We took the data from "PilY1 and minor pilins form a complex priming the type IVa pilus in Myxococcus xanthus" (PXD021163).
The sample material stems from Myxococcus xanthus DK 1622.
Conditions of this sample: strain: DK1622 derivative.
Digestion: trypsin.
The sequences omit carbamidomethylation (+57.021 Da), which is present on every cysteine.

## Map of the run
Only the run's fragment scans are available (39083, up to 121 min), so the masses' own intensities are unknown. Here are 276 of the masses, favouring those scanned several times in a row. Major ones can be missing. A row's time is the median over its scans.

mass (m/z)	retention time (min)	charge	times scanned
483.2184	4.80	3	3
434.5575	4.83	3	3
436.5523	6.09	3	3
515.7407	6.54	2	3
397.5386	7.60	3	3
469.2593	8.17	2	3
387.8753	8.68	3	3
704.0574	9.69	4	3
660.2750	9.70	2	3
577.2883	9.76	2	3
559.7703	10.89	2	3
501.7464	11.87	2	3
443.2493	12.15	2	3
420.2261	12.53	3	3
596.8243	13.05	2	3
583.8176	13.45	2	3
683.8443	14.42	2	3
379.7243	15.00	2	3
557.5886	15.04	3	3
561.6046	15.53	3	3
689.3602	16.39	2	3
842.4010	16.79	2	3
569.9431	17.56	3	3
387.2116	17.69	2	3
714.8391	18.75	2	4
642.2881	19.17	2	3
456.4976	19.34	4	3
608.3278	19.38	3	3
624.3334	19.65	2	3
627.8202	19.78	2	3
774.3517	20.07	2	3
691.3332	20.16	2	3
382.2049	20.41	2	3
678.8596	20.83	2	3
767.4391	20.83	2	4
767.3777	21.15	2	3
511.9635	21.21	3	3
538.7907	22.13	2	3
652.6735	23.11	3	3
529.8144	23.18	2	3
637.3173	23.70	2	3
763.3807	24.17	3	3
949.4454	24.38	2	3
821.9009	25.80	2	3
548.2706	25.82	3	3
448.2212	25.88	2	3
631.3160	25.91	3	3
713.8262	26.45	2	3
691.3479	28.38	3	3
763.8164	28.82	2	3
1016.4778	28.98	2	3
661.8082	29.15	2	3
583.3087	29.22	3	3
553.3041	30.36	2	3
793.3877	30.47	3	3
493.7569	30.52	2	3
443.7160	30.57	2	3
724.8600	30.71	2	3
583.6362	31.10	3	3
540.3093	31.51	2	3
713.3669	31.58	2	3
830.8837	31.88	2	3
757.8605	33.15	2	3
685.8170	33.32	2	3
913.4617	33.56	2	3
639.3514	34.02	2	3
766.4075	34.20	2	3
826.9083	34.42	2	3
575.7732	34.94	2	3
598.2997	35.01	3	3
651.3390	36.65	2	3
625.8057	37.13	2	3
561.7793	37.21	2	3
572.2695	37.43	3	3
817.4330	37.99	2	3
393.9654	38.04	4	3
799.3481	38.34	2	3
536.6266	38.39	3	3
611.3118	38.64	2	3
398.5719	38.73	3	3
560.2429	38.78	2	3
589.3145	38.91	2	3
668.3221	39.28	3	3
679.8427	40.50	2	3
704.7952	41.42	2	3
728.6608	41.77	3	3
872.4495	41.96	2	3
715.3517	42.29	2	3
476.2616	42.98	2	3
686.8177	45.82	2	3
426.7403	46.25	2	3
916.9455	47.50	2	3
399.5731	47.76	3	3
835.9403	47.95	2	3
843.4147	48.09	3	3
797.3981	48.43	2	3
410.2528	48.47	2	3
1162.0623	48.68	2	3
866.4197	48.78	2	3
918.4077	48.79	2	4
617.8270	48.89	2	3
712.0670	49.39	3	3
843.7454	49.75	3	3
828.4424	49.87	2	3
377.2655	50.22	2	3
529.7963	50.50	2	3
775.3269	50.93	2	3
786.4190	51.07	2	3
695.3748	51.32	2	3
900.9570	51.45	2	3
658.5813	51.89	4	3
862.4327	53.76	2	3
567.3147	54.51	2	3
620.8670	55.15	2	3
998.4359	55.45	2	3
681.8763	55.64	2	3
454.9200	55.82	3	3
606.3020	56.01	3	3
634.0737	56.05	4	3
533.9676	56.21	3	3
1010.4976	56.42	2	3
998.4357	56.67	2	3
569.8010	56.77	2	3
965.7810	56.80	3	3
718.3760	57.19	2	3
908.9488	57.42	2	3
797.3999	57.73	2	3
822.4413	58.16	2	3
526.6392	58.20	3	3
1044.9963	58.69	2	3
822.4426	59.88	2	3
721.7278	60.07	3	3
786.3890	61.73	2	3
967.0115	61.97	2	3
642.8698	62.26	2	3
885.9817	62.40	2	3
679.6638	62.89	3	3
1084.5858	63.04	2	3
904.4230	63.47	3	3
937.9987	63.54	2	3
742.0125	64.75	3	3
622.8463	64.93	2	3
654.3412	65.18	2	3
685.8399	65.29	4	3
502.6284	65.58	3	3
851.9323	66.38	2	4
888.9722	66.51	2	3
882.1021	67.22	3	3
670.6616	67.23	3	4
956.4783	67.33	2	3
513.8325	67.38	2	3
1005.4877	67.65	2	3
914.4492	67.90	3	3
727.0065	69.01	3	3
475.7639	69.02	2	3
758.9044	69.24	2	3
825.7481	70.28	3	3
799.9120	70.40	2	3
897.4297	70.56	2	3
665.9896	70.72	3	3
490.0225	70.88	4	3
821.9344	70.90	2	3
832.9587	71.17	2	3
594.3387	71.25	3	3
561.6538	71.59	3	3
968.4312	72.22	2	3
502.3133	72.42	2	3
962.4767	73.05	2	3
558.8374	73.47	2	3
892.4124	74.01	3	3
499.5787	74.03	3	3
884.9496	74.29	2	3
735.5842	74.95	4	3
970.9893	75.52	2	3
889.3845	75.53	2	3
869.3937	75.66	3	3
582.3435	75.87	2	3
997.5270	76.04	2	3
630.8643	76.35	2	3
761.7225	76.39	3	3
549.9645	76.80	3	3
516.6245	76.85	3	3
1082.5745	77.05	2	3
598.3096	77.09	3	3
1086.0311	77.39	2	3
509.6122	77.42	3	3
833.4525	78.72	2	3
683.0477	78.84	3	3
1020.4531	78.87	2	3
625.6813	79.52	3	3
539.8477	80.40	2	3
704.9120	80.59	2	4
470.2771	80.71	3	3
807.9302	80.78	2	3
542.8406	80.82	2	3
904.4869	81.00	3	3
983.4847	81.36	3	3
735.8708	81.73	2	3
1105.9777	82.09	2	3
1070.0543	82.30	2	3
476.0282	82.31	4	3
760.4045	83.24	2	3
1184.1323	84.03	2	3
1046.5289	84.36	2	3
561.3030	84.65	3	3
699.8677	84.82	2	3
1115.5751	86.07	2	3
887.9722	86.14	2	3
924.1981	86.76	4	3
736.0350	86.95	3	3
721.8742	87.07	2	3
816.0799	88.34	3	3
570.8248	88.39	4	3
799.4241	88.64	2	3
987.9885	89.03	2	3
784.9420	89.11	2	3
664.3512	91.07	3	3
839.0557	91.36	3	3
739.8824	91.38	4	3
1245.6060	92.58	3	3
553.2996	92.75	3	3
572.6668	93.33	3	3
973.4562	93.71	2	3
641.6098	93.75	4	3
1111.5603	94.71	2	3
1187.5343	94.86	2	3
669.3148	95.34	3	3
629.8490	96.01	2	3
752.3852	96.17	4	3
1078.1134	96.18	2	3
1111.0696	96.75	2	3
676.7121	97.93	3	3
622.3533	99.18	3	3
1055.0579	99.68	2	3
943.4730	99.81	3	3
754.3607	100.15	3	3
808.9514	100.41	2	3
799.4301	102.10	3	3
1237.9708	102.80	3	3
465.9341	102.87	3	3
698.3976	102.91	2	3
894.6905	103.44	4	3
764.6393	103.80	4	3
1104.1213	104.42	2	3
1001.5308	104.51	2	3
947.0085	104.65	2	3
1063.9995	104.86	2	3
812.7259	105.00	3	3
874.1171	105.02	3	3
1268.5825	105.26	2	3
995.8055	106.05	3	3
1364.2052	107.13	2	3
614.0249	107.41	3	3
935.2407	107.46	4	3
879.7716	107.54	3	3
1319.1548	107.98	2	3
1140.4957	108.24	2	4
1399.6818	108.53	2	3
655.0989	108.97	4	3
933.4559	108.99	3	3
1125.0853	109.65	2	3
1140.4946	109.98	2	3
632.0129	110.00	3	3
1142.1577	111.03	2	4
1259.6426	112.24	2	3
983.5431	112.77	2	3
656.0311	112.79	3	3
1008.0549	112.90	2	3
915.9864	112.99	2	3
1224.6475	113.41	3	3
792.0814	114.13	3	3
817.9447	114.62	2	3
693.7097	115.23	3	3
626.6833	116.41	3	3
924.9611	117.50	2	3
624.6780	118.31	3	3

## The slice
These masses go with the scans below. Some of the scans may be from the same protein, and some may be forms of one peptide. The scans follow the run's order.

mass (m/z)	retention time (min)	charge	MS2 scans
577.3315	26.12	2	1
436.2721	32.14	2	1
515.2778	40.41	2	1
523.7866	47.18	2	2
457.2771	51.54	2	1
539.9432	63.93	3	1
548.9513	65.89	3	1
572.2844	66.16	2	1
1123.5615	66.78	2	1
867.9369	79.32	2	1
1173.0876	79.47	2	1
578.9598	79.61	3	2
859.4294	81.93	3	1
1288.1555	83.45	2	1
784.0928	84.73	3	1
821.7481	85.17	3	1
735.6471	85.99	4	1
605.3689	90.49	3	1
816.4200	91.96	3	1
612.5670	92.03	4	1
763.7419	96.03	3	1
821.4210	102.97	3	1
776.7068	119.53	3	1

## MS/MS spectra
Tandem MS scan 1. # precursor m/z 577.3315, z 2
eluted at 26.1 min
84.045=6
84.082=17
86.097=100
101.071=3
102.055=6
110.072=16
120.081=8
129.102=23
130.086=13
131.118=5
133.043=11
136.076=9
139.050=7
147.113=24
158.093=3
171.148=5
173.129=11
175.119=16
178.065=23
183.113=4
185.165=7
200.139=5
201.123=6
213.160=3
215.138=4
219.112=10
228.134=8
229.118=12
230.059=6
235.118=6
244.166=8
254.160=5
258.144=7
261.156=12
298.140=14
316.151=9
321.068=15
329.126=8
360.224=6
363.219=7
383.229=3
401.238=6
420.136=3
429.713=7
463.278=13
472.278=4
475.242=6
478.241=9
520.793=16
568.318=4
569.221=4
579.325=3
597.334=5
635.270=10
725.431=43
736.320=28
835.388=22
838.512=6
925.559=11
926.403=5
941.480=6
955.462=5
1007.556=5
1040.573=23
What each peak is:
147.113: y1 +K
472.278: y4 +PVE
725.431: y6 +PR
363.219: y6(2+)
838.512: y7 +L
925.559: y8 +S
463.278: y8(2+)
1040.573: y9 +N(deam)
520.793: y9(2+)
229.118: b2 +LN(deam)
316.151: b3 +S
1007.556: b9
129.102: y1-H2O
130.086: y1-NH3
258.144: y2-H2O
298.140: b3-H2O
201.123: a2
254.160: PR internal
579.325: PRPVE internal
84.045: E-H2O immonium
84.082: K-NH3 immonium
86.097: L/I immonium
102.055: E immonium
Possible sequences: {"LN(deam)SLPRPVEK": 0.99}

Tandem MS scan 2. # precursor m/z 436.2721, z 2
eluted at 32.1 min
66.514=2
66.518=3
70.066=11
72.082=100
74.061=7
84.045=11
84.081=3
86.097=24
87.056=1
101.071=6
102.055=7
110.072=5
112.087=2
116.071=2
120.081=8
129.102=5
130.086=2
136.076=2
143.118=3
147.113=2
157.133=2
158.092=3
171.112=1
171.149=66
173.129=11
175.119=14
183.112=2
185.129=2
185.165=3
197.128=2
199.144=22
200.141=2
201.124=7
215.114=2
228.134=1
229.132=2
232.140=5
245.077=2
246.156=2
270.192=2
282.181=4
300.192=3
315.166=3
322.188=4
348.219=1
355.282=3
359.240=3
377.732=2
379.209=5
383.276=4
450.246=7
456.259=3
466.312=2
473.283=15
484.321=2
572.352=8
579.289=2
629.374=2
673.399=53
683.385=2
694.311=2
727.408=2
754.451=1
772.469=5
What each peak is:
175.119: y1 +R
246.156: y2 +A
359.240: y3 +I
473.283: y4 +N
572.352: y5 +V
673.399: y6 +T
772.469: y7 +V
199.144: b2 +VV
300.192: b3 +T
158.092: y1-NH3
229.132: y2-NH3
456.259: y4-NH3
754.451: y7-H2O
377.732: y7-H2O(2+)
282.181: b3-H2O
171.149: a2
157.133: IA-CO internal
173.129: VT-CO internal
183.112: VT-H2O internal
185.129: IA internal
200.141: NI-CO internal
201.124: VT internal
228.134: NI internal
315.166: TVN internal
72.082: V immonium
74.061: T immonium
86.097: L/I immonium
87.056: N immonium
112.087: R-NH3 immonium
Possible sequences: {"VVTVNIAR": 0.99}
Apparently also in the isolation window: RLITQDEAFGR/3 at m/z 435.90, with y2 232.140, b2 270.192, y3 379.209, b3 383.276, y4 450.246, b4 484.321, y5 579.289, y6 694.311, b6 727.408

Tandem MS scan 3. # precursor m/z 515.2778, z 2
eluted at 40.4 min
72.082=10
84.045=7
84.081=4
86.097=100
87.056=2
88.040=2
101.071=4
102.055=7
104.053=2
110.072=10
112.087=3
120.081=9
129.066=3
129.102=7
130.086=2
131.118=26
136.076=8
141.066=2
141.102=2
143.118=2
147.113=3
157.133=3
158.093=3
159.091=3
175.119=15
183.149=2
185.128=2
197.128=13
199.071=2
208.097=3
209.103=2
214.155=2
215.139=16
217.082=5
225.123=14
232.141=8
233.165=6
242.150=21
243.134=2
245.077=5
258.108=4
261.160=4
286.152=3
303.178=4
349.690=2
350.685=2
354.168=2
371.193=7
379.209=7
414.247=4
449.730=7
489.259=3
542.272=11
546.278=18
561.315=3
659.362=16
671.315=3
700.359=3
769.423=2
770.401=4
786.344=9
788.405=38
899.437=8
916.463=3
What each peak is:
175.119: y1 +R
303.178: y2 +Q
489.259: y3 +W
546.278: y4 +G
659.362: y5 +L
788.405: y6 +E
916.463: y7 +Q
242.150: b2 +LQ
371.193: b3 +E
158.093: y1-NH3
286.152: y2-NH3
770.401: y6-H2O
899.437: y7-NH3
449.730: y7-H2O(2+)
225.123: b2-NH3
354.168: b3-NH3
214.155: a2
215.139: EL-CO internal
243.134: EL internal
258.108: QE internal
84.045: E-H2O immonium
86.097: L/I immonium
101.071: Q immonium
102.055: E immonium
112.087: R-NH3 immonium
159.091: W immonium
Possible sequences: {"LQELGWQR": 0.99}

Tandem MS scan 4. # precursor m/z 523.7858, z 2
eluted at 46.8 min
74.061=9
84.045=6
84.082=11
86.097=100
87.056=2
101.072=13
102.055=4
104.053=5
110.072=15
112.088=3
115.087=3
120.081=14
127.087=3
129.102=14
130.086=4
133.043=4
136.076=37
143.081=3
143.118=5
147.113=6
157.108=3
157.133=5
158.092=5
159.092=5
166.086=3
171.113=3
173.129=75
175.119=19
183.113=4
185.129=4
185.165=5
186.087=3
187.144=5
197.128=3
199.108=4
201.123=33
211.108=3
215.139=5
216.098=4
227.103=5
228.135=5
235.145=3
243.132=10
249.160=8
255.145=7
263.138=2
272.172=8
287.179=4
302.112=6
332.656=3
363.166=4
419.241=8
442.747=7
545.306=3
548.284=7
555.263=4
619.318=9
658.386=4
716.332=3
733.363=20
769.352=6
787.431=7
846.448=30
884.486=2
What each peak is:
175.119: y1 +R
272.172: y2 +P
419.241: y3 +F
548.284: y4 +E
619.318: y5 +A
733.363: y6 +N
846.448: y7 +L
201.123: b2 +TV
157.108: y1-H2O
158.092: y1-NH3
255.145: y2-NH3
716.332: y6-NH3
183.113: b2-H2O
74.061: a1
173.129: a2
186.087: NA internal
228.135: LN internal
84.045: E-H2O immonium
86.097: L/I immonium
87.056: N immonium
102.055: E immonium
112.088: R-NH3 immonium
120.081: F immonium
Possible sequences: {"TVLNAEFPR": 0.99}

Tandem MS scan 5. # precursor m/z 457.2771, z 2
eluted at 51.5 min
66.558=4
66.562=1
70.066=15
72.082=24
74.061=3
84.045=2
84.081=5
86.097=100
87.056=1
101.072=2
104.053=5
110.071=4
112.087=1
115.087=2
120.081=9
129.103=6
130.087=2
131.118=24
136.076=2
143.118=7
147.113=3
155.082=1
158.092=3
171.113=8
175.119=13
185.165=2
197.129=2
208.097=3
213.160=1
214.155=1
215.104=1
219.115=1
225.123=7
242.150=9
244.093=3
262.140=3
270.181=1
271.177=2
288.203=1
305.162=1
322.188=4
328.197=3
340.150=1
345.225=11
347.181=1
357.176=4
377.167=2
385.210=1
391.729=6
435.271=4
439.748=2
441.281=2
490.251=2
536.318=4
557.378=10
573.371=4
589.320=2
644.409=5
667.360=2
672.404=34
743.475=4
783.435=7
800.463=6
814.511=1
What each peak is:
175.119: y1 +R
288.203: y2 +L
345.225: y3 +G
557.378: y5 +VL
672.404: y6 +D
800.463: y7 +Q
242.150: b2 +LQ
357.176: b3 +D
158.092: y1-NH3
271.177: y2-NH3
328.197: y3-NH3
441.281: y4-NH3
783.435: y7-NH3
391.729: y7-H2O(2+)
225.123: b2-NH3
340.150: b3-NH3
214.155: a2
143.118: LG-CO internal
171.113: LG internal
185.165: VL-CO internal
213.160: VL internal
215.104: DV internal
244.093: QD internal
270.181: VLG internal
385.210: DVLG internal
72.082: V immonium
84.045: Q-NH3 immonium
86.097: L/I immonium
101.072: Q immonium
112.087: R-NH3 immonium
Possible sequences: {"LQDVLGLR": 0.99}

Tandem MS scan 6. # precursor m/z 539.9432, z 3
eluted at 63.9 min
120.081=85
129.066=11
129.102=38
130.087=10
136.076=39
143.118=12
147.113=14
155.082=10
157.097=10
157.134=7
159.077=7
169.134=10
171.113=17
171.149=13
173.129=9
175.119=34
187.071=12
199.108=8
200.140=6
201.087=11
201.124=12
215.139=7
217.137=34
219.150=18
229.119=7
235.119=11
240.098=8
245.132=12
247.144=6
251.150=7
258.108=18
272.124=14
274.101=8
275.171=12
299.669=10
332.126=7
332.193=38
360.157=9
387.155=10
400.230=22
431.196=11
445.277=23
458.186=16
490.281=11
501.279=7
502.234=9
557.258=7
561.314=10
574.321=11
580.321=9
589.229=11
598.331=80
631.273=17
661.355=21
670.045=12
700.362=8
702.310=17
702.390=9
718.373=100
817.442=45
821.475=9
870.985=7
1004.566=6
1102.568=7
What each peak is:
147.113: y1 +K
275.171: y3 +GA
332.193: y4 +G
445.277: y5 +I
574.321: y6 +E
661.355: y7 +S
718.373: y8 +G
817.442: y9 +V
245.132: b2 +MI
360.157: b3 +D
431.196: b4 +A
502.234: b5 +A
631.273: b6 +E
702.310: b7 +A
129.102: y1-H2O
130.087: y1-NH3
200.140: y2-H2O
201.124: y2-NH3
700.362: y8-H2O
217.137: a2
258.108: DAA internal
272.124: AAE internal
274.101: GSE internal
Possible sequences: {"MIDAAEAVVGSEIGGAK": 0.99}

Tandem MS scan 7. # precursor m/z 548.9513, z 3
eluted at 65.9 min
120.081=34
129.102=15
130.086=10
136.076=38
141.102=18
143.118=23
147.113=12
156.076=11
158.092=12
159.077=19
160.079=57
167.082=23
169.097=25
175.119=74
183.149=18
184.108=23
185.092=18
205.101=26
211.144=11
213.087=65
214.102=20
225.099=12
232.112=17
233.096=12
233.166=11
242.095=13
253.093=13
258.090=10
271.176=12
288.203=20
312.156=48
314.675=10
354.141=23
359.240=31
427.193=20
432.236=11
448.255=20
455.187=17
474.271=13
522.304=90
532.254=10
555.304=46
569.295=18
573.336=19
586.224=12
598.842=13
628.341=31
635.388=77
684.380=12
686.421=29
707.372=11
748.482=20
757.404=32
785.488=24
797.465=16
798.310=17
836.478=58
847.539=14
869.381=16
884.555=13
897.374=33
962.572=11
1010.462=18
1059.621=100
What each peak is:
175.119: y1 +R
288.203: y2 +L
359.240: y3 +A
522.304: y4 +Y
635.388: y5 +I
847.539: y7 +VI
962.572: y8 +D
1059.621: y9 +P
598.842: y10(2+) +H
757.404: y13(2+) +TTD
233.096: b2 +MT
586.224: b5 +TDH
798.310: b7 +PD
897.374: b8 +V
1010.462: b9 +I
158.092: y1-NH3
271.176: y2-NH3
205.101: a2
869.381: a8
185.092: PD-CO internal
213.087: PD internal
225.099: DH-CO internal
253.093: DH internal
312.156: PDV internal
354.141: TDH internal
455.187: TTDH internal
136.076: Y immonium
Possible sequences: {"MTTDHPDVIIYALR": 0.99}

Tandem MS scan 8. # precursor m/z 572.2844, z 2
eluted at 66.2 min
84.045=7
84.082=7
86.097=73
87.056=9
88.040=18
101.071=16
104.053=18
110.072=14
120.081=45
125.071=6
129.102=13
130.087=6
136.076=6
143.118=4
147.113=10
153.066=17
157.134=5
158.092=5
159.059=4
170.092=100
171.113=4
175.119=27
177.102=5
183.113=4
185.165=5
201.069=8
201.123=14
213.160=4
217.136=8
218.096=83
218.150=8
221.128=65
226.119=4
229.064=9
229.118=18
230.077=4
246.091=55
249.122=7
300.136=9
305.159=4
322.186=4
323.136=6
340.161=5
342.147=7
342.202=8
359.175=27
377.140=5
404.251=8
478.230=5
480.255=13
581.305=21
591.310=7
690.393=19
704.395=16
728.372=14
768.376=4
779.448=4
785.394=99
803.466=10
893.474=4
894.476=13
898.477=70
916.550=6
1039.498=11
What each peak is:
175.119: y1 +R
322.186: y2 +F
480.255: y4 +GT
581.305: y5 +T
728.372: y6 +F
785.394: y7 +G
898.477: y8 +L
246.091: b2 +NM
359.175: b3 +L
158.092: y1-NH3
305.159: y2-NH3
229.064: b2-NH3
342.147: b3-NH3
87.056: a1
218.096: a2
143.118: LG-CO internal
171.113: LG internal
221.128: FT-CO internal
249.122: FT internal
86.097: L/I immonium
104.053: M immonium
120.081: F immonium
Possible sequences: {"NMLGFTGTFR": 0.99}
Apparently also in the isolation window: VELVLLTSDR/2 at m/z 572.83, with b2 229.118, b3 342.202, y5 591.310, y6 704.395, y7 803.466, y8 916.550

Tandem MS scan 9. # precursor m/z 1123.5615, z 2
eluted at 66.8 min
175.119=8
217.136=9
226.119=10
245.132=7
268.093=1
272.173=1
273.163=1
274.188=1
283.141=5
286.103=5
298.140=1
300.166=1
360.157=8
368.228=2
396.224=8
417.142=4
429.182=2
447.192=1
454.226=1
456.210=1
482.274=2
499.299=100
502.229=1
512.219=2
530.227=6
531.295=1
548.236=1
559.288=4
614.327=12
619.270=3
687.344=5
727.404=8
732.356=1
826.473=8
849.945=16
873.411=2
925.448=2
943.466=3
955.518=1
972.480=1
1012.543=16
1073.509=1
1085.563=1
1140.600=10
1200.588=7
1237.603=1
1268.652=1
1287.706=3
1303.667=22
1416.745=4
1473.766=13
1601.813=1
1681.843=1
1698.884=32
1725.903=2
What each peak is:
175.119: y1 +R
274.188: y2 +V
499.299: y4 +PQ
614.327: y5 +D
727.404: y6 +I
826.473: y7 +V
955.518: y8 +E
1012.543: y9 +G
1140.600: y10 +Q
1303.667: y11 +Y
1416.745: y12 +L
1473.766: y13 +G
1601.813: y14 +Q
1698.884: y15 +P
849.945: y15(2+)
245.132: b2 +MI
360.157: b3 +D
447.192: b4 +S
548.236: b5 +T
943.466: b9
482.274: y4-NH3
1681.843: y15-NH3
429.182: b4-H2O
530.227: b5-H2O
925.448: b9-H2O
217.136: a2
226.119: PQ internal
283.141: PQG internal
396.224: PQGL internal
454.226: IDPQ internal
559.288: PQGLY internal
687.344: PQGLYQ internal
Possible sequences: {"MIDSTPQGLYQGEVIDPQVR": 0.99}

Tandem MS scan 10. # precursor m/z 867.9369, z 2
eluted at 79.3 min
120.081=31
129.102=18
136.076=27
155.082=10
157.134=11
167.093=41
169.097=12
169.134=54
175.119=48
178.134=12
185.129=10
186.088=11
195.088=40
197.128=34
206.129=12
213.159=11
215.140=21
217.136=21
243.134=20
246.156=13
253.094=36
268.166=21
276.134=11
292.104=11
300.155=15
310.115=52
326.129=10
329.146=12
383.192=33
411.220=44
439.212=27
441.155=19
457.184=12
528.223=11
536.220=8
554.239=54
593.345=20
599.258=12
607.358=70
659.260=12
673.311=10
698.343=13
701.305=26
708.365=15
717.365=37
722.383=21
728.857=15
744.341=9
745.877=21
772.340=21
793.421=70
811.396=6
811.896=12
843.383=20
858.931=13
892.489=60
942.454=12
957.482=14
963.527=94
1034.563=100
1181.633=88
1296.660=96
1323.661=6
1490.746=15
What each peak is:
175.119: y1 +R
246.156: y2 +A
607.358: y5 +FTL
722.383: y6 +D
793.421: y7 +A
892.489: y8 +V
963.527: y9 +A
1034.563: y10 +A
1181.633: y11 +F
1296.660: y12 +D
717.365: y13(2+) +H
1490.746: y14 +G
745.877: y14(2+)
811.396: y15(2+) +M
439.212: b4
554.239: b5 +D
701.305: b6 +F
772.340: b7 +A
843.383: b8 +A
942.454: b9 +V
708.365: y13-H2O(2+)
217.136: a2
411.220: a4
673.311: a6
858.931: precursor-H2O(2+)
157.134: LA-CO internal
167.093: GH-CO internal
185.129: LA internal
195.088: GH internal
197.128: TL-H2O internal
215.140: TL internal
253.094: HD internal
310.115: GHD internal
326.129: MGH internal
441.155: MGHD internal
457.184: GHDF internal
120.081: F immonium
811.896: y15(2+) M+1
Possible sequences: {"LMGHDFAAVADFTLAR": 0.99}

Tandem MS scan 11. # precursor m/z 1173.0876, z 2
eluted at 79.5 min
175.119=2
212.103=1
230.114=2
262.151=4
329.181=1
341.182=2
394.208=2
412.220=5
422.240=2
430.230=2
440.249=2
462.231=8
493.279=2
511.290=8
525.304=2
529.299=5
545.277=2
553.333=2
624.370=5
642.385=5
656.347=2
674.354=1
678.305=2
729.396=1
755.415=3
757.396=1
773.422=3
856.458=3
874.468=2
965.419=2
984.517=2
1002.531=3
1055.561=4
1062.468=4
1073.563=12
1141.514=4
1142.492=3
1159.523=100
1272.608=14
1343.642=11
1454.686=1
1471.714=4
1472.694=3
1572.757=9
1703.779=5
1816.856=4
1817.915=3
What each peak is:
175.119: y1 +R
262.151: y2 +S
462.231: y4 +AE
678.305: y6 +TD
965.419: y9 +SAE
1062.468: y10 +P
1159.523: y11 +P
1272.608: y12 +L
1343.642: y13 +A
1471.714: y14 +Q
1572.757: y15 +T
1703.779: y16 +M
1816.856: y17 +L
230.114: b3 +ASA
329.181: b4 +V
430.230: b5 +T
529.299: b6 +V
642.385: b7 +L
773.422: b8 +M
874.468: b9 +T
1002.531: b10 +Q
1073.563: b11 +A
1141.514: y11-H2O
1142.492: y11-NH3
1454.686: y14-NH3
212.103: b3-H2O
412.220: b5-H2O
511.290: b6-H2O
624.370: b7-H2O
755.415: b8-H2O
856.458: b9-H2O
984.517: b10-H2O
1055.561: b11-H2O
Possible sequences: {"ASAVTVLMTQALPPSAETDAESR": 0.99}

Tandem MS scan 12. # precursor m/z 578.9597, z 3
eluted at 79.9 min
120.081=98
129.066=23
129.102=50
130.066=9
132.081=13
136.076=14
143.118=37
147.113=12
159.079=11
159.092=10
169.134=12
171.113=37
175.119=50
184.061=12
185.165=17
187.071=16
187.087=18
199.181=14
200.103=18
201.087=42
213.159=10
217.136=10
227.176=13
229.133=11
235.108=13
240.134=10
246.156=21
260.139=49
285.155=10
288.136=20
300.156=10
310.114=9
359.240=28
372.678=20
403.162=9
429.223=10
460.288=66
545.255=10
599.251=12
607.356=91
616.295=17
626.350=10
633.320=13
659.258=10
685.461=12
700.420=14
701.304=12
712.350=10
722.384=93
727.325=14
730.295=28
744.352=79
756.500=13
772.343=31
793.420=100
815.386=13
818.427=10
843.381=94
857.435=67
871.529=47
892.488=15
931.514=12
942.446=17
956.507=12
Same neutral mass as scan 10, in a different charge state. The peaks in common include scan 10's b8, b9, y1, y2, y5, y6, y7 and y8.
What each peak is:
175.119: y1 +R
246.156: y2 +A
359.240: y3 +L
460.288: y4 +T
607.356: y5 +F
722.384: y6 +D
793.420: y7 +A
892.488: y8 +V
701.304: b6
772.343: b7 +A
843.381: b8 +A
942.446: b9 +V
217.136: a2
744.352: a7
815.386: a8
143.118: AV-CO internal
171.113: AV internal
187.071: AD internal
310.114: GHD internal
120.081: F immonium
Possible sequences: {"LMGHDFAAVADFTLAR": 0.99}

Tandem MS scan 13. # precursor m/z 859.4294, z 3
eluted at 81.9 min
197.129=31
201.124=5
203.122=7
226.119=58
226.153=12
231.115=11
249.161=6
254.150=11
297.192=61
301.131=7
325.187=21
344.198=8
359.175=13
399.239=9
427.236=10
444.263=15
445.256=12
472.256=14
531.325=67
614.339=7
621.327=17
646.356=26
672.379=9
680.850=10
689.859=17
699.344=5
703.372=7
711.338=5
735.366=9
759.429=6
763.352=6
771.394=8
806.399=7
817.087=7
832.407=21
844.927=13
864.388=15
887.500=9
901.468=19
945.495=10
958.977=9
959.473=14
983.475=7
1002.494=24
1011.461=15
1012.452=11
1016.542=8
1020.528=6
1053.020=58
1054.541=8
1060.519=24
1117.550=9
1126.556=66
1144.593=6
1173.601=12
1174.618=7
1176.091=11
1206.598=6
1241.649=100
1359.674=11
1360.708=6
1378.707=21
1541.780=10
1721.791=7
What each peak is:
531.325: y5
646.356: y6 +N(deam)
759.429: y7 +L
887.500: y8 +Q
1016.542: y9 +E
1144.593: y10 +Q
1241.649: y11 +P
621.327: y11(2+)
1378.707: y12 +H
689.859: y12(2+)
1541.780: y13 +Y
771.394: y13(2+)
844.927: y14(2+) +F
901.468: y15(2+) +L
958.977: y16(2+) +D
1002.494: y17(2+) +S
1053.020: y18(2+) +T
1126.556: y19(2+) +F
1176.091: y20(2+) +V
226.119: b3 +AGP
325.187: b4 +V
472.256: b5 +F
1360.708: y12-H2O
680.850: y12-H2O(2+)
1117.550: y19-H2O(2+)
297.192: a4
444.263: a5
197.129: PV internal
254.150: GPV internal
301.131: YH internal
344.198: PVF internal
959.473: y16(2+) M+1
Possible sequences: {"AGPVFTSDLFYHPQEQLN(deam)ATLAR": 0.99}

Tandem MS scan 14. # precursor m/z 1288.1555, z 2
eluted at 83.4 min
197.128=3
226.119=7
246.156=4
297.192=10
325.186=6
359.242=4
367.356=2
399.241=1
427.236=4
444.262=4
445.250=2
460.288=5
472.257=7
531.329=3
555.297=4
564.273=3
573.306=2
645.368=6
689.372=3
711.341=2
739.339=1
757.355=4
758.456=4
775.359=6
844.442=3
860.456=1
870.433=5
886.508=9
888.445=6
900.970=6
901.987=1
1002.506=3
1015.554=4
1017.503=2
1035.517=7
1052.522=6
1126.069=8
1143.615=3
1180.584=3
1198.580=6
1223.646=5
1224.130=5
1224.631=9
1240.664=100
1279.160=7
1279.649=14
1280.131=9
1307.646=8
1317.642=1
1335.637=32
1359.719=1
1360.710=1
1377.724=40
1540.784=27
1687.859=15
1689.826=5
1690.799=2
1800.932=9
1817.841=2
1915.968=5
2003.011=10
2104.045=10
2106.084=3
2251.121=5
Relative to scan 13, this peptide measures about 0.97 Da lighter. The peaks in common include that scan's b3, b4, b5 and y5. Shifted by that mass: that scan's y7 to 758.456, y9 to 1015.554, y10 to 1143.615, y11 to 1240.664, y12 to 1377.724.
What each peak is:
246.156: y2 +AR
359.242: y3 +L
460.288: y4 +T
531.329: y5 +A
645.368: y6 +N
758.456: y7 +L
886.508: y8 +Q
1015.554: y9 +E
1143.615: y10 +Q
1240.664: y11 +P
1377.724: y12 +H
689.372: y12(2+)
1540.784: y13 +Y
1687.859: y14 +F
844.442: y14(2+)
1800.932: y15 +L
900.970: y15(2+)
1915.968: y16 +D
2003.011: y17 +S
2104.045: y18 +T
1052.522: y18(2+)
2251.121: y19 +F
1126.069: y19(2+)
1224.130: y21(2+) +PV
226.119: b3 +AGP
325.186: b4 +V
472.257: b5 +F
573.306: b6 +T
775.359: b8 +SD
888.445: b9 +L
1035.517: b10 +F
1198.580: b11 +Y
1335.637: b12 +H
1817.841: b16
1223.646: y11-NH3
1359.719: y12-H2O
1360.710: y12-NH3
555.297: b6-H2O
757.355: b8-H2O
870.433: b9-H2O
1017.503: b10-H2O
1180.584: b11-H2O
1317.642: b12-H2O
297.192: a4
444.262: a5
860.456: a9
1307.646: a12
1279.160: precursor-H2O(2+)
1279.649: precursor-NH3(2+)
197.128: PV internal
1224.631: y21(2+) M+1
Possible sequences: {"AGPVFTSDLFYHPQEQLNATLAR": 0.99}

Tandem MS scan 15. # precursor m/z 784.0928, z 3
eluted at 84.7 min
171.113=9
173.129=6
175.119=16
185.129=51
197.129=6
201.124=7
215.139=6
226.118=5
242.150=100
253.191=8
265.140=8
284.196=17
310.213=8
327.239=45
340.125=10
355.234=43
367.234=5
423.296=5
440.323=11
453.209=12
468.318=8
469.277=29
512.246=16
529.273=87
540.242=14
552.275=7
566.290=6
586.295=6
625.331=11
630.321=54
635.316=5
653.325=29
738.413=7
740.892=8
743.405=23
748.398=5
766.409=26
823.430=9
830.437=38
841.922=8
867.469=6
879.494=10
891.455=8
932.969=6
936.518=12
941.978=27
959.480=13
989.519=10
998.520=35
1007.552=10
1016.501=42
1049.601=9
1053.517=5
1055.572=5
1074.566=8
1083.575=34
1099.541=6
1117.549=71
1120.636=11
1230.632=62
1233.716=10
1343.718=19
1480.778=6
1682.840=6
What each peak is:
175.119: y1 +R
529.273: y4 +PQE
265.140: y4(2+)
630.321: y5 +T
743.405: y6 +L
830.437: y7 +S
959.480: y8 +E
1016.501: y9 +G
1117.549: y10 +T
1230.632: y11 +I
1343.718: y12 +I
1480.778: y13 +H
740.892: y13(2+)
1682.840: y15 +SD
841.922: y15(2+)
891.455: y16(2+) +V
941.978: y17(2+) +T
998.520: y18(2+) +L
1083.575: y20(2+) +GL
185.129: b2 +AL
242.150: b3 +G
355.234: b4 +L
468.318: b5 +L
1007.552: b10
1120.636: b11 +I
1233.716: b12 +I
512.246: y4-NH3
1099.541: y10-H2O
932.969: y17-H2O(2+)
989.519: y18-H2O(2+)
1074.566: y20-H2O(2+)
327.239: a4
440.323: a5
171.113: LG internal
173.129: TV-CO internal
197.129: LT-H2O internal
201.124: TV internal
215.139: LT internal
226.118: PQ internal
284.196: LGL internal
340.125: SDH internal
453.209: SDHI internal
Possible sequences: {"ALGLLTVSDHIITGESLTPQER": 0.99}

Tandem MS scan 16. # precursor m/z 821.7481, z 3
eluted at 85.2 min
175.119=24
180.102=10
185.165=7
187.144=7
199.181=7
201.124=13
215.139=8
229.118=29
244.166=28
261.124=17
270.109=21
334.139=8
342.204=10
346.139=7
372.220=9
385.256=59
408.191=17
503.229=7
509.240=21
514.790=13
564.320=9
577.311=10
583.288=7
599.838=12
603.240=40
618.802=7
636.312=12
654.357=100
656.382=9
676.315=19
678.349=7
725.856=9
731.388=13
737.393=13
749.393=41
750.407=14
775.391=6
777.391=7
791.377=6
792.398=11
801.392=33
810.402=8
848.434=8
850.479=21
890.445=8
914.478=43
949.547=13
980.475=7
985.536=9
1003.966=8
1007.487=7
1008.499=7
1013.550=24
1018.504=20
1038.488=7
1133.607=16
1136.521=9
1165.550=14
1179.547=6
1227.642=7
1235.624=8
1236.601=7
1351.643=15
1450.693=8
What each peak is:
175.119: y1 +R
385.256: y3 +PL
654.357: y6 +PGD
801.392: y7 +M(ox)
914.478: y8 +L
1013.550: y9 +V
1227.642: y11 +DV
678.349: b7
749.393: b8 +A
1018.504: b11 +PGD
1165.550: b12 +F
583.288: b12(2+)
1236.601: b13 +A
618.802: b13(2+)
1351.643: b14 +D
676.315: b14(2+)
1450.693: b15 +V
725.856: b15(2+)
775.391: b16(2+) +V
737.393: y7-CH4SO
850.479: y8-CH4SO
949.547: y9-CH4SO
731.388: b8-H2O
201.124: IS internal
270.109: PGD internal
334.139: DFA internal
577.311: PHISAA internal
603.240: PGDFAD internal
Possible sequences: {"ATPHISAAPGDFADVVLM(ox)PGDPLR": 0.99}

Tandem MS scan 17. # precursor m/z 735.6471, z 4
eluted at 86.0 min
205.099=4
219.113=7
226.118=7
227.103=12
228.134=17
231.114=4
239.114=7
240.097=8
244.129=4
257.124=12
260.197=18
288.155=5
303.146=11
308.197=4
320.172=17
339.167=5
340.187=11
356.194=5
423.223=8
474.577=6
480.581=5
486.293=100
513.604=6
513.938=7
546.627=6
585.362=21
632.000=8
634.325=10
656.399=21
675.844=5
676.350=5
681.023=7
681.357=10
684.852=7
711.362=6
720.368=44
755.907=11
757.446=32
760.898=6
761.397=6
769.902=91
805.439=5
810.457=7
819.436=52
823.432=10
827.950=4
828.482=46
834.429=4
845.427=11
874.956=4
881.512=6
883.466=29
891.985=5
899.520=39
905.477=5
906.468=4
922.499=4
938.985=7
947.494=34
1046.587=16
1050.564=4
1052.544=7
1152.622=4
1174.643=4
What each peak is:
260.197: y2 +LK
486.293: y4 +PE
585.362: y5 +V
656.399: y6 +A
757.446: y7 +T
828.482: y8 +A
899.520: y9 +A
1046.587: y10 +F
1174.643: y11 +Q
320.172: b2 +YR
845.427: b8
1152.622: b11 +PPI
634.325: b12(2+) +D
684.852: b13(2+) +T
720.368: b14(2+) +A
480.581: b14(3+)
769.902: b15(2+) +V
513.604: b15(3+)
819.436: b16(2+) +V
546.627: b16(3+)
883.466: b17(2+) +Q
947.494: b18(2+) +Q
632.000: b18(3+)
681.023: b19(3+) +F
881.512: y9-H2O
303.146: b2-NH3
675.844: b13-H2O(2+)
711.362: b14-H2O(2+)
760.898: b15-H2O(2+)
761.397: b15-NH3(2+)
874.956: b17-NH3(2+)
938.985: b18-NH3(2+)
219.113: FA internal
226.118: AAT-H2O internal
227.103: PE internal
228.134: VQ internal
244.129: AAT internal
257.124: QQ internal
308.197: PPI internal
340.187: PEL internal
356.194: VQQ internal
423.223: PPID internal
513.938: b15(3+) M+1
676.350: b13-H2O(2+) M+1
681.357: b19(3+) M+1
Possible sequences: {"YRPGEGGKPPIDTAVVQQFAATAVPELK": 0.99}

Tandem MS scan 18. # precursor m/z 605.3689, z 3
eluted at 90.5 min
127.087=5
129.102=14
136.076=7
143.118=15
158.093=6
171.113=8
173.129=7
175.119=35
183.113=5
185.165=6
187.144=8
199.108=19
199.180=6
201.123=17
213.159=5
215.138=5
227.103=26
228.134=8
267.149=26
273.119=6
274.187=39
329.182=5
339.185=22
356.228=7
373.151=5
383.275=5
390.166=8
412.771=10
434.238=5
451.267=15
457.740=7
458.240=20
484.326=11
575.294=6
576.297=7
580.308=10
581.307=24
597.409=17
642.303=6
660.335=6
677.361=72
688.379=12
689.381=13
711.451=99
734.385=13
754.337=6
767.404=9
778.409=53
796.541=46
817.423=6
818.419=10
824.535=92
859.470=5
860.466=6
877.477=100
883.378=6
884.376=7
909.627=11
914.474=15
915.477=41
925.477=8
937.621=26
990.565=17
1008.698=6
What each peak is:
175.119: y1 +R
451.267: y3 +YL
580.308: y4 +E
677.361: y5 +P
339.185: y5(2+)
778.409: y6 +T
877.477: y7 +V
990.565: y8 +I
383.275: b3 +RII
484.326: b4 +T
597.409: b5 +L
711.451: b6 +N
356.228: b6(2+)
824.535: b7 +L
412.771: b7(2+)
937.621: b8 +I
158.093: y1-NH3
434.238: y3-NH3
660.335: y5-NH3
859.470: y7-H2O
127.087: b2-NH3(2+)
796.541: a7
909.627: a8
171.113: TP-CO internal
173.129: VT-CO internal
183.113: VT-H2O internal
185.165: IV-CO internal
187.144: IT-CO internal
199.108: TP internal
201.123: VT internal
213.159: IV internal
215.138: IT internal
227.103: PE internal
228.134: LN internal
329.182: TLN internal
390.166: PEY internal
136.076: Y immonium
860.466: y7-H2O M+1
Possible sequences: {"RIITLNLIVTPEYLR": 0.99}

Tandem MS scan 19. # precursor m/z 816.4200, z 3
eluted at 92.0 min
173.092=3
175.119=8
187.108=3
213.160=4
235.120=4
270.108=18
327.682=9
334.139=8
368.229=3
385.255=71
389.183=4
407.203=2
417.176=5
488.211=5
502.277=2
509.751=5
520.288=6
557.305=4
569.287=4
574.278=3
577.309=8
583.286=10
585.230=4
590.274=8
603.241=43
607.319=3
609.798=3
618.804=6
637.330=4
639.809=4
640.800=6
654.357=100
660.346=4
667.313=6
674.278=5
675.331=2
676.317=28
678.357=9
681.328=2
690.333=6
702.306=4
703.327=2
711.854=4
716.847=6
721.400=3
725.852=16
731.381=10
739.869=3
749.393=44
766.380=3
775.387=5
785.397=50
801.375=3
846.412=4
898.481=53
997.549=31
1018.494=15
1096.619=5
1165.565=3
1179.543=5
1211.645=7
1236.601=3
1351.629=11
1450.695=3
Against scan 16, this peptide measures about 15.98 Da lighter. Recurring here: that scan's b14, b14(2+), b15, b15(2+), b16(2+), y1, y3 and y6. Shifted by that mass: that scan's y7 to 785.397, y8 to 898.481, y9 to 997.549, y11 to 1211.645.
What each peak is:
175.119: y1 +R
385.255: y3 +PL
557.305: y5 +GD
654.357: y6 +P
327.682: y6(2+)
785.397: y7 +M
898.481: y8 +L
997.549: y9 +V
1096.619: y10 +V
1211.645: y11 +D
173.092: b2 +AT
407.203: b4 +PH
520.288: b5 +I
607.319: b6 +S
678.357: b7 +A
749.393: b8 +A
1018.494: b11 +PGD
509.751: b11(2+)
1165.565: b12 +F
583.286: b12(2+)
1236.601: b13 +A
618.804: b13(2+)
1351.629: b14 +D
676.317: b14(2+)
1450.695: b15 +V
725.852: b15(2+)
775.387: b16(2+) +V
368.229: y3-NH3
637.330: y6-NH3
502.277: b5-H2O
660.346: b7-H2O
731.381: b8-H2O
574.278: b12-H2O(2+)
609.798: b13-H2O(2+)
667.313: b14-H2O(2+)
716.847: b15-H2O(2+)
766.380: b16-H2O(2+)
721.400: a8
213.160: VL internal
235.120: PH internal
270.108: PGD internal
334.139: DFA internal
417.176: PGDF internal
488.211: PGDFA internal
577.309: PHISAA internal
603.241: PGDFAD internal
Possible sequences: {"ATPHISAAPGDFADVVLMPGDPLR": 0.99}

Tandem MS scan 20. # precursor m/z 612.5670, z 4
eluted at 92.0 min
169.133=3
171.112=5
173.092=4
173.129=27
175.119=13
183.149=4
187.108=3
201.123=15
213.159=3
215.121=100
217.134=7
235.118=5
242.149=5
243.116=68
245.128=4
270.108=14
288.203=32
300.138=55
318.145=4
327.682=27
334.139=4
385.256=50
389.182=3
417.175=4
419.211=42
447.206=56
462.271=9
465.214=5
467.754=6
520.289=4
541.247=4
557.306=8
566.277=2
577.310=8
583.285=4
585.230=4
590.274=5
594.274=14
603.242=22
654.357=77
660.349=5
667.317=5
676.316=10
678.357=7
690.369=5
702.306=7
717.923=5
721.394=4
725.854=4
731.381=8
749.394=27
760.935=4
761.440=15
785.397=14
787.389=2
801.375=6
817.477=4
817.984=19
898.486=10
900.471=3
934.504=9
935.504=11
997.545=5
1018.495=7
The same neutral mass as scan 19, in a different charge state and at about the same time. The peaks in common include that scan's y1, y3, y5, y6, y6(2+), y7, y8 and y9.
What each peak is:
175.119: y1 +R
288.203: y2 +L
385.256: y3 +P
557.306: y5 +GD
654.357: y6 +P
327.682: y6(2+)
785.397: y7 +M
898.486: y8 +L
997.545: y9 +V
173.092: b2 +AT
520.289: b5 +PHI
678.357: b7 +SA
749.394: b8 +A
1018.495: b11 +PGD
583.285: b12(2+) +F
676.316: b14(2+) +AD
725.854: b15(2+) +V
660.349: b7-H2O
731.381: b8-H2O
667.317: b14-H2O(2+)
242.149: a3
270.108: PGD internal
334.139: DFA internal
417.175: PGDF internal
577.310: PHISAA internal
603.242: PGDFAD internal
Possible sequences: {"ATPHISAAPGDFADVVLMPGDPLR": 0.99}

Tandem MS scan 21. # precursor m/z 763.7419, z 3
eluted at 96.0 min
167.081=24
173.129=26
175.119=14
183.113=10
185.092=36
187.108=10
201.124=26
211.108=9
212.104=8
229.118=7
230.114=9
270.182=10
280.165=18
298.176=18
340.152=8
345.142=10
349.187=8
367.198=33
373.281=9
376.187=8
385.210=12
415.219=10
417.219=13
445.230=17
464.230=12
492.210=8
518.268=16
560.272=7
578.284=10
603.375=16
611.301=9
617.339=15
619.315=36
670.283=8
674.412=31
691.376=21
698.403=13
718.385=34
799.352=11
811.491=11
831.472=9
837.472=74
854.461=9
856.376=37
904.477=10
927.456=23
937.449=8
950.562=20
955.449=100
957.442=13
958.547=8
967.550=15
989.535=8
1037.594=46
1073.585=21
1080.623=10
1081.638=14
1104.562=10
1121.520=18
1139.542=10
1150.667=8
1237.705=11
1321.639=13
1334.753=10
What each peak is:
373.281: y3 +LIK
603.375: y5 +TE
674.412: y6 +A
837.472: y7 +Y
950.562: y8 +I
1037.594: y9 +S
1150.667: y10 +I
1237.705: y11 +S
1334.753: y12 +P
187.108: b2 +VS
417.219: b4 +VM
611.301: b6 +GH
799.352: b8 +GM
856.376: b9 +G
955.449: b10 +V
1139.542: b12 +PS
937.449: b10-H2O
1121.520: b12-H2O
1321.639: b14-H2O
927.456: a10
167.081: PS-H2O internal
173.129: SI-CO internal
183.113: SI-H2O internal
185.092: PS internal
201.124: SI internal
280.165: PSI-H2O internal
298.176: PSI internal
385.210: PSIS internal
415.219: ATEL internal
Possible sequences: {"VSVMGHGMGVPSISIYATELIK": 0.99}

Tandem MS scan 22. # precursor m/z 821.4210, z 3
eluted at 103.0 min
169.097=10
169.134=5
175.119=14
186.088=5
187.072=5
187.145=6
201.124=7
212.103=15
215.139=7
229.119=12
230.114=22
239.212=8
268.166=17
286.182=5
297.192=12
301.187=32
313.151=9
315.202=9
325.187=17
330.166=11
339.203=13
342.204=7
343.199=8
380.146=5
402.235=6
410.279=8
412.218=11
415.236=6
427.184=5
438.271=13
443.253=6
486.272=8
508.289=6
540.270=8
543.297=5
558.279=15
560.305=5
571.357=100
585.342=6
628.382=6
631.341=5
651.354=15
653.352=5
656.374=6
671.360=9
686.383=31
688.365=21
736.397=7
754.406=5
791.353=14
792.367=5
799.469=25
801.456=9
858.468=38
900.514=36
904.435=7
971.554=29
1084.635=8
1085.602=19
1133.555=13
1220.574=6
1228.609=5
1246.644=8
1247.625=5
What each peak is:
175.119: y1 +R
571.357: y5
286.182: y5(2+)
686.383: y6 +D
799.469: y7 +L
900.514: y8 +T
971.554: y9 +A
1085.602: y10 +N
543.297: y10(2+)
230.114: b3 +AGT
343.199: b4 +L
754.406: b8
1133.555: b11 +TYD
1246.644: b12 +L
212.103: b3-H2O
325.187: b4-H2O
736.397: b8-H2O
1228.609: b12-H2O
315.202: a4
186.088: NA internal
187.145: TL-CO internal
201.124: VT internal
215.139: TL internal
313.151: PSQ internal
330.166: TLD internal
380.146: TYD internal
412.218: PSQV internal
Possible sequences: {"AGTLPSQVTYDLMNATLDPTVVR": 0.90}
Apparently also in the isolation window: LDISELLGLGAASTPGK/2 at m/z 821.46, with b2 229.119, y3 301.187, b3 342.204, y4 402.235, b5 558.279, y6 560.305, y7 631.341, b6 671.360, y8 688.365, y10 858.468, y12 1084.635

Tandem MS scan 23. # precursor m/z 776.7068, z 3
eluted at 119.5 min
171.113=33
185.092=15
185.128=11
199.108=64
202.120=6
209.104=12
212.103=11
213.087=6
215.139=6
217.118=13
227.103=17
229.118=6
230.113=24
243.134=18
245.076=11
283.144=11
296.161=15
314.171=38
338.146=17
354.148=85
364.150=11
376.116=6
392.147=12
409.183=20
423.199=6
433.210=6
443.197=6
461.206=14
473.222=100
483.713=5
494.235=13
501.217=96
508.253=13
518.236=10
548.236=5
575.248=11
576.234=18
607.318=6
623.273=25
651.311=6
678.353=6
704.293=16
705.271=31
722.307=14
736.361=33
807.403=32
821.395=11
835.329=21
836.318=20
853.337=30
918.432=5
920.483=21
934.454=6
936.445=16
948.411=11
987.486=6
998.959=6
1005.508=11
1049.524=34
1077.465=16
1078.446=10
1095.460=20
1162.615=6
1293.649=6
What each peak is:
217.118: y2 +TP
314.171: y3 +P
651.311: y6 +HAE
936.445: y9 +DVA
1049.524: y10 +L
230.113: b2 +QT
853.337: b7
1095.460: b9 +IE
199.108: y2-H2O
296.161: y3-H2O
918.432: y9-H2O
212.103: b2-H2O
213.087: b2-NH3
461.206: b4-NH3
575.248: b5-H2O
576.234: b5-NH3
704.293: b6-H2O
705.271: b6-NH3
835.329: b7-H2O
836.318: b7-NH3
948.411: b8-H2O
1078.446: b9-NH3
934.454: b17-H2O(2+)
998.959: b18-H2O(2+)
202.120: a2
171.113: VA internal
185.128: LA internal
209.104: AH internal
215.139: IE-CO internal
227.103: EP internal
229.118: LD internal
243.134: IE internal
245.076: DE internal
338.146: HAE internal
364.150: TFD internal
376.116: DEM internal
392.147: FDE internal
409.183: AHAE internal
423.199: DVAH internal
Possible sequences: {"QTTFDEMIELALDVAHAEPTP": 0.90}

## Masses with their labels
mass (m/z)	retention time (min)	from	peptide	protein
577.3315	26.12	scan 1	LN(deam)SLPRPVEK	Type III secretion apparatus lipoprotein, YscJ/HrcJ family (Q1D9L4)
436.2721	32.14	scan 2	VVTVNIAR	Phosphoribosyltransferase domain-containing protein (Q1D298)
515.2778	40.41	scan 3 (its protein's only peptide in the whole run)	LQELGWQR	Imm-5-like domain-containing protein (A0AAE6KWG9) (rests on one peptide)
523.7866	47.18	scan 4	TVLNAEFPR	Phosphoribosyltransferase domain-containing protein (Q1D298)
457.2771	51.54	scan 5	LQDVLGLR	Type III secretion apparatus lipoprotein, YscJ/HrcJ family (Q1D9L4)
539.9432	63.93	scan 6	MIDAAEAVVGSEIGGAK	Phosphoribosyltransferase domain-containing protein (Q1D298)
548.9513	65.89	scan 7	MTTDHPDVIIYALR	Phosphoribosyltransferase domain-containing protein (Q1D298)
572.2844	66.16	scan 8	NMLGFTGTFR	deoD
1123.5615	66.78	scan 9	MIDSTPQGLYQGEVIDPQVR	Phosphoribosyltransferase domain-containing protein (Q1D298)
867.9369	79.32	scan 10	LMGHDFAAVADFTLAR	deoD
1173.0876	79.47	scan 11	ASAVTVLMTQALPPSAETDAESR	Type III secretion apparatus lipoprotein, YscJ/HrcJ family (Q1D9L4)
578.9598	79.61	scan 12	LMGHDFAAVADFTLAR	deoD
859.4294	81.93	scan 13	AGPVFTSDLFYHPQEQLN(deam)ATLAR	deoD
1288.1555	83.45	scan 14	AGPVFTSDLFYHPQEQLNATLAR	deoD
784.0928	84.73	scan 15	ALGLLTVSDHIITGESLTPQER	deoD
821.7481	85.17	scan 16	ATPHISAAPGDFADVVLM(ox)PGDPLR	deoD
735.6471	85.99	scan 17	YRPGEGGKPPIDTAVVQQFAATAVPELK	Type III secretion apparatus lipoprotein, YscJ/HrcJ family (Q1D9L4)
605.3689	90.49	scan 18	RIITLNLIVTPEYLR	Phosphoribosyltransferase domain-containing protein (Q1D298)
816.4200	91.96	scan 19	ATPHISAAPGDFADVVLMPGDPLR	deoD
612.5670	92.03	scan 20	ATPHISAAPGDFADVVLMPGDPLR	deoD
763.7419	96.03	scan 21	VSVMGHGMGVPSISIYATELIK	deoD
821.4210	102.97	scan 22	AGTLPSQVTYDLMNATLDPTVVR	Phosphoribosyltransferase domain-containing protein (Q1D298)
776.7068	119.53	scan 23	QTTFDEMIELALDVAHAEPTP	deoD

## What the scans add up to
- Scans 1, 5, 11 and 17: 4 peptides of Type III secretion apparatus lipoprotein, YscJ/HrcJ family (MXAN_2439, Q1D9L4). These scans cover residues 79-88 and 159-217 of its 272 residues.
- Scans 2, 4, 6, 7, 9, 18 and 22: 7 peptides of Phosphoribosyltransferase domain-containing protein (MXAN_5071, Q1D298). These scans cover residues 63-71, 80-130, 139-155, 195-209 and 211-224 of its 271 residues.
- Scans 8, 10, 12, 13, 14, 15, 16, 19, 20, 21 and 23: 7 peptides of Purine nucleoside phosphorylase DeoD-type (deoD, Q1D9Z7). These scans cover residues 2-25, 45-54, 58-79, 121-136, 151-173 and 197-239 of its 239 residues.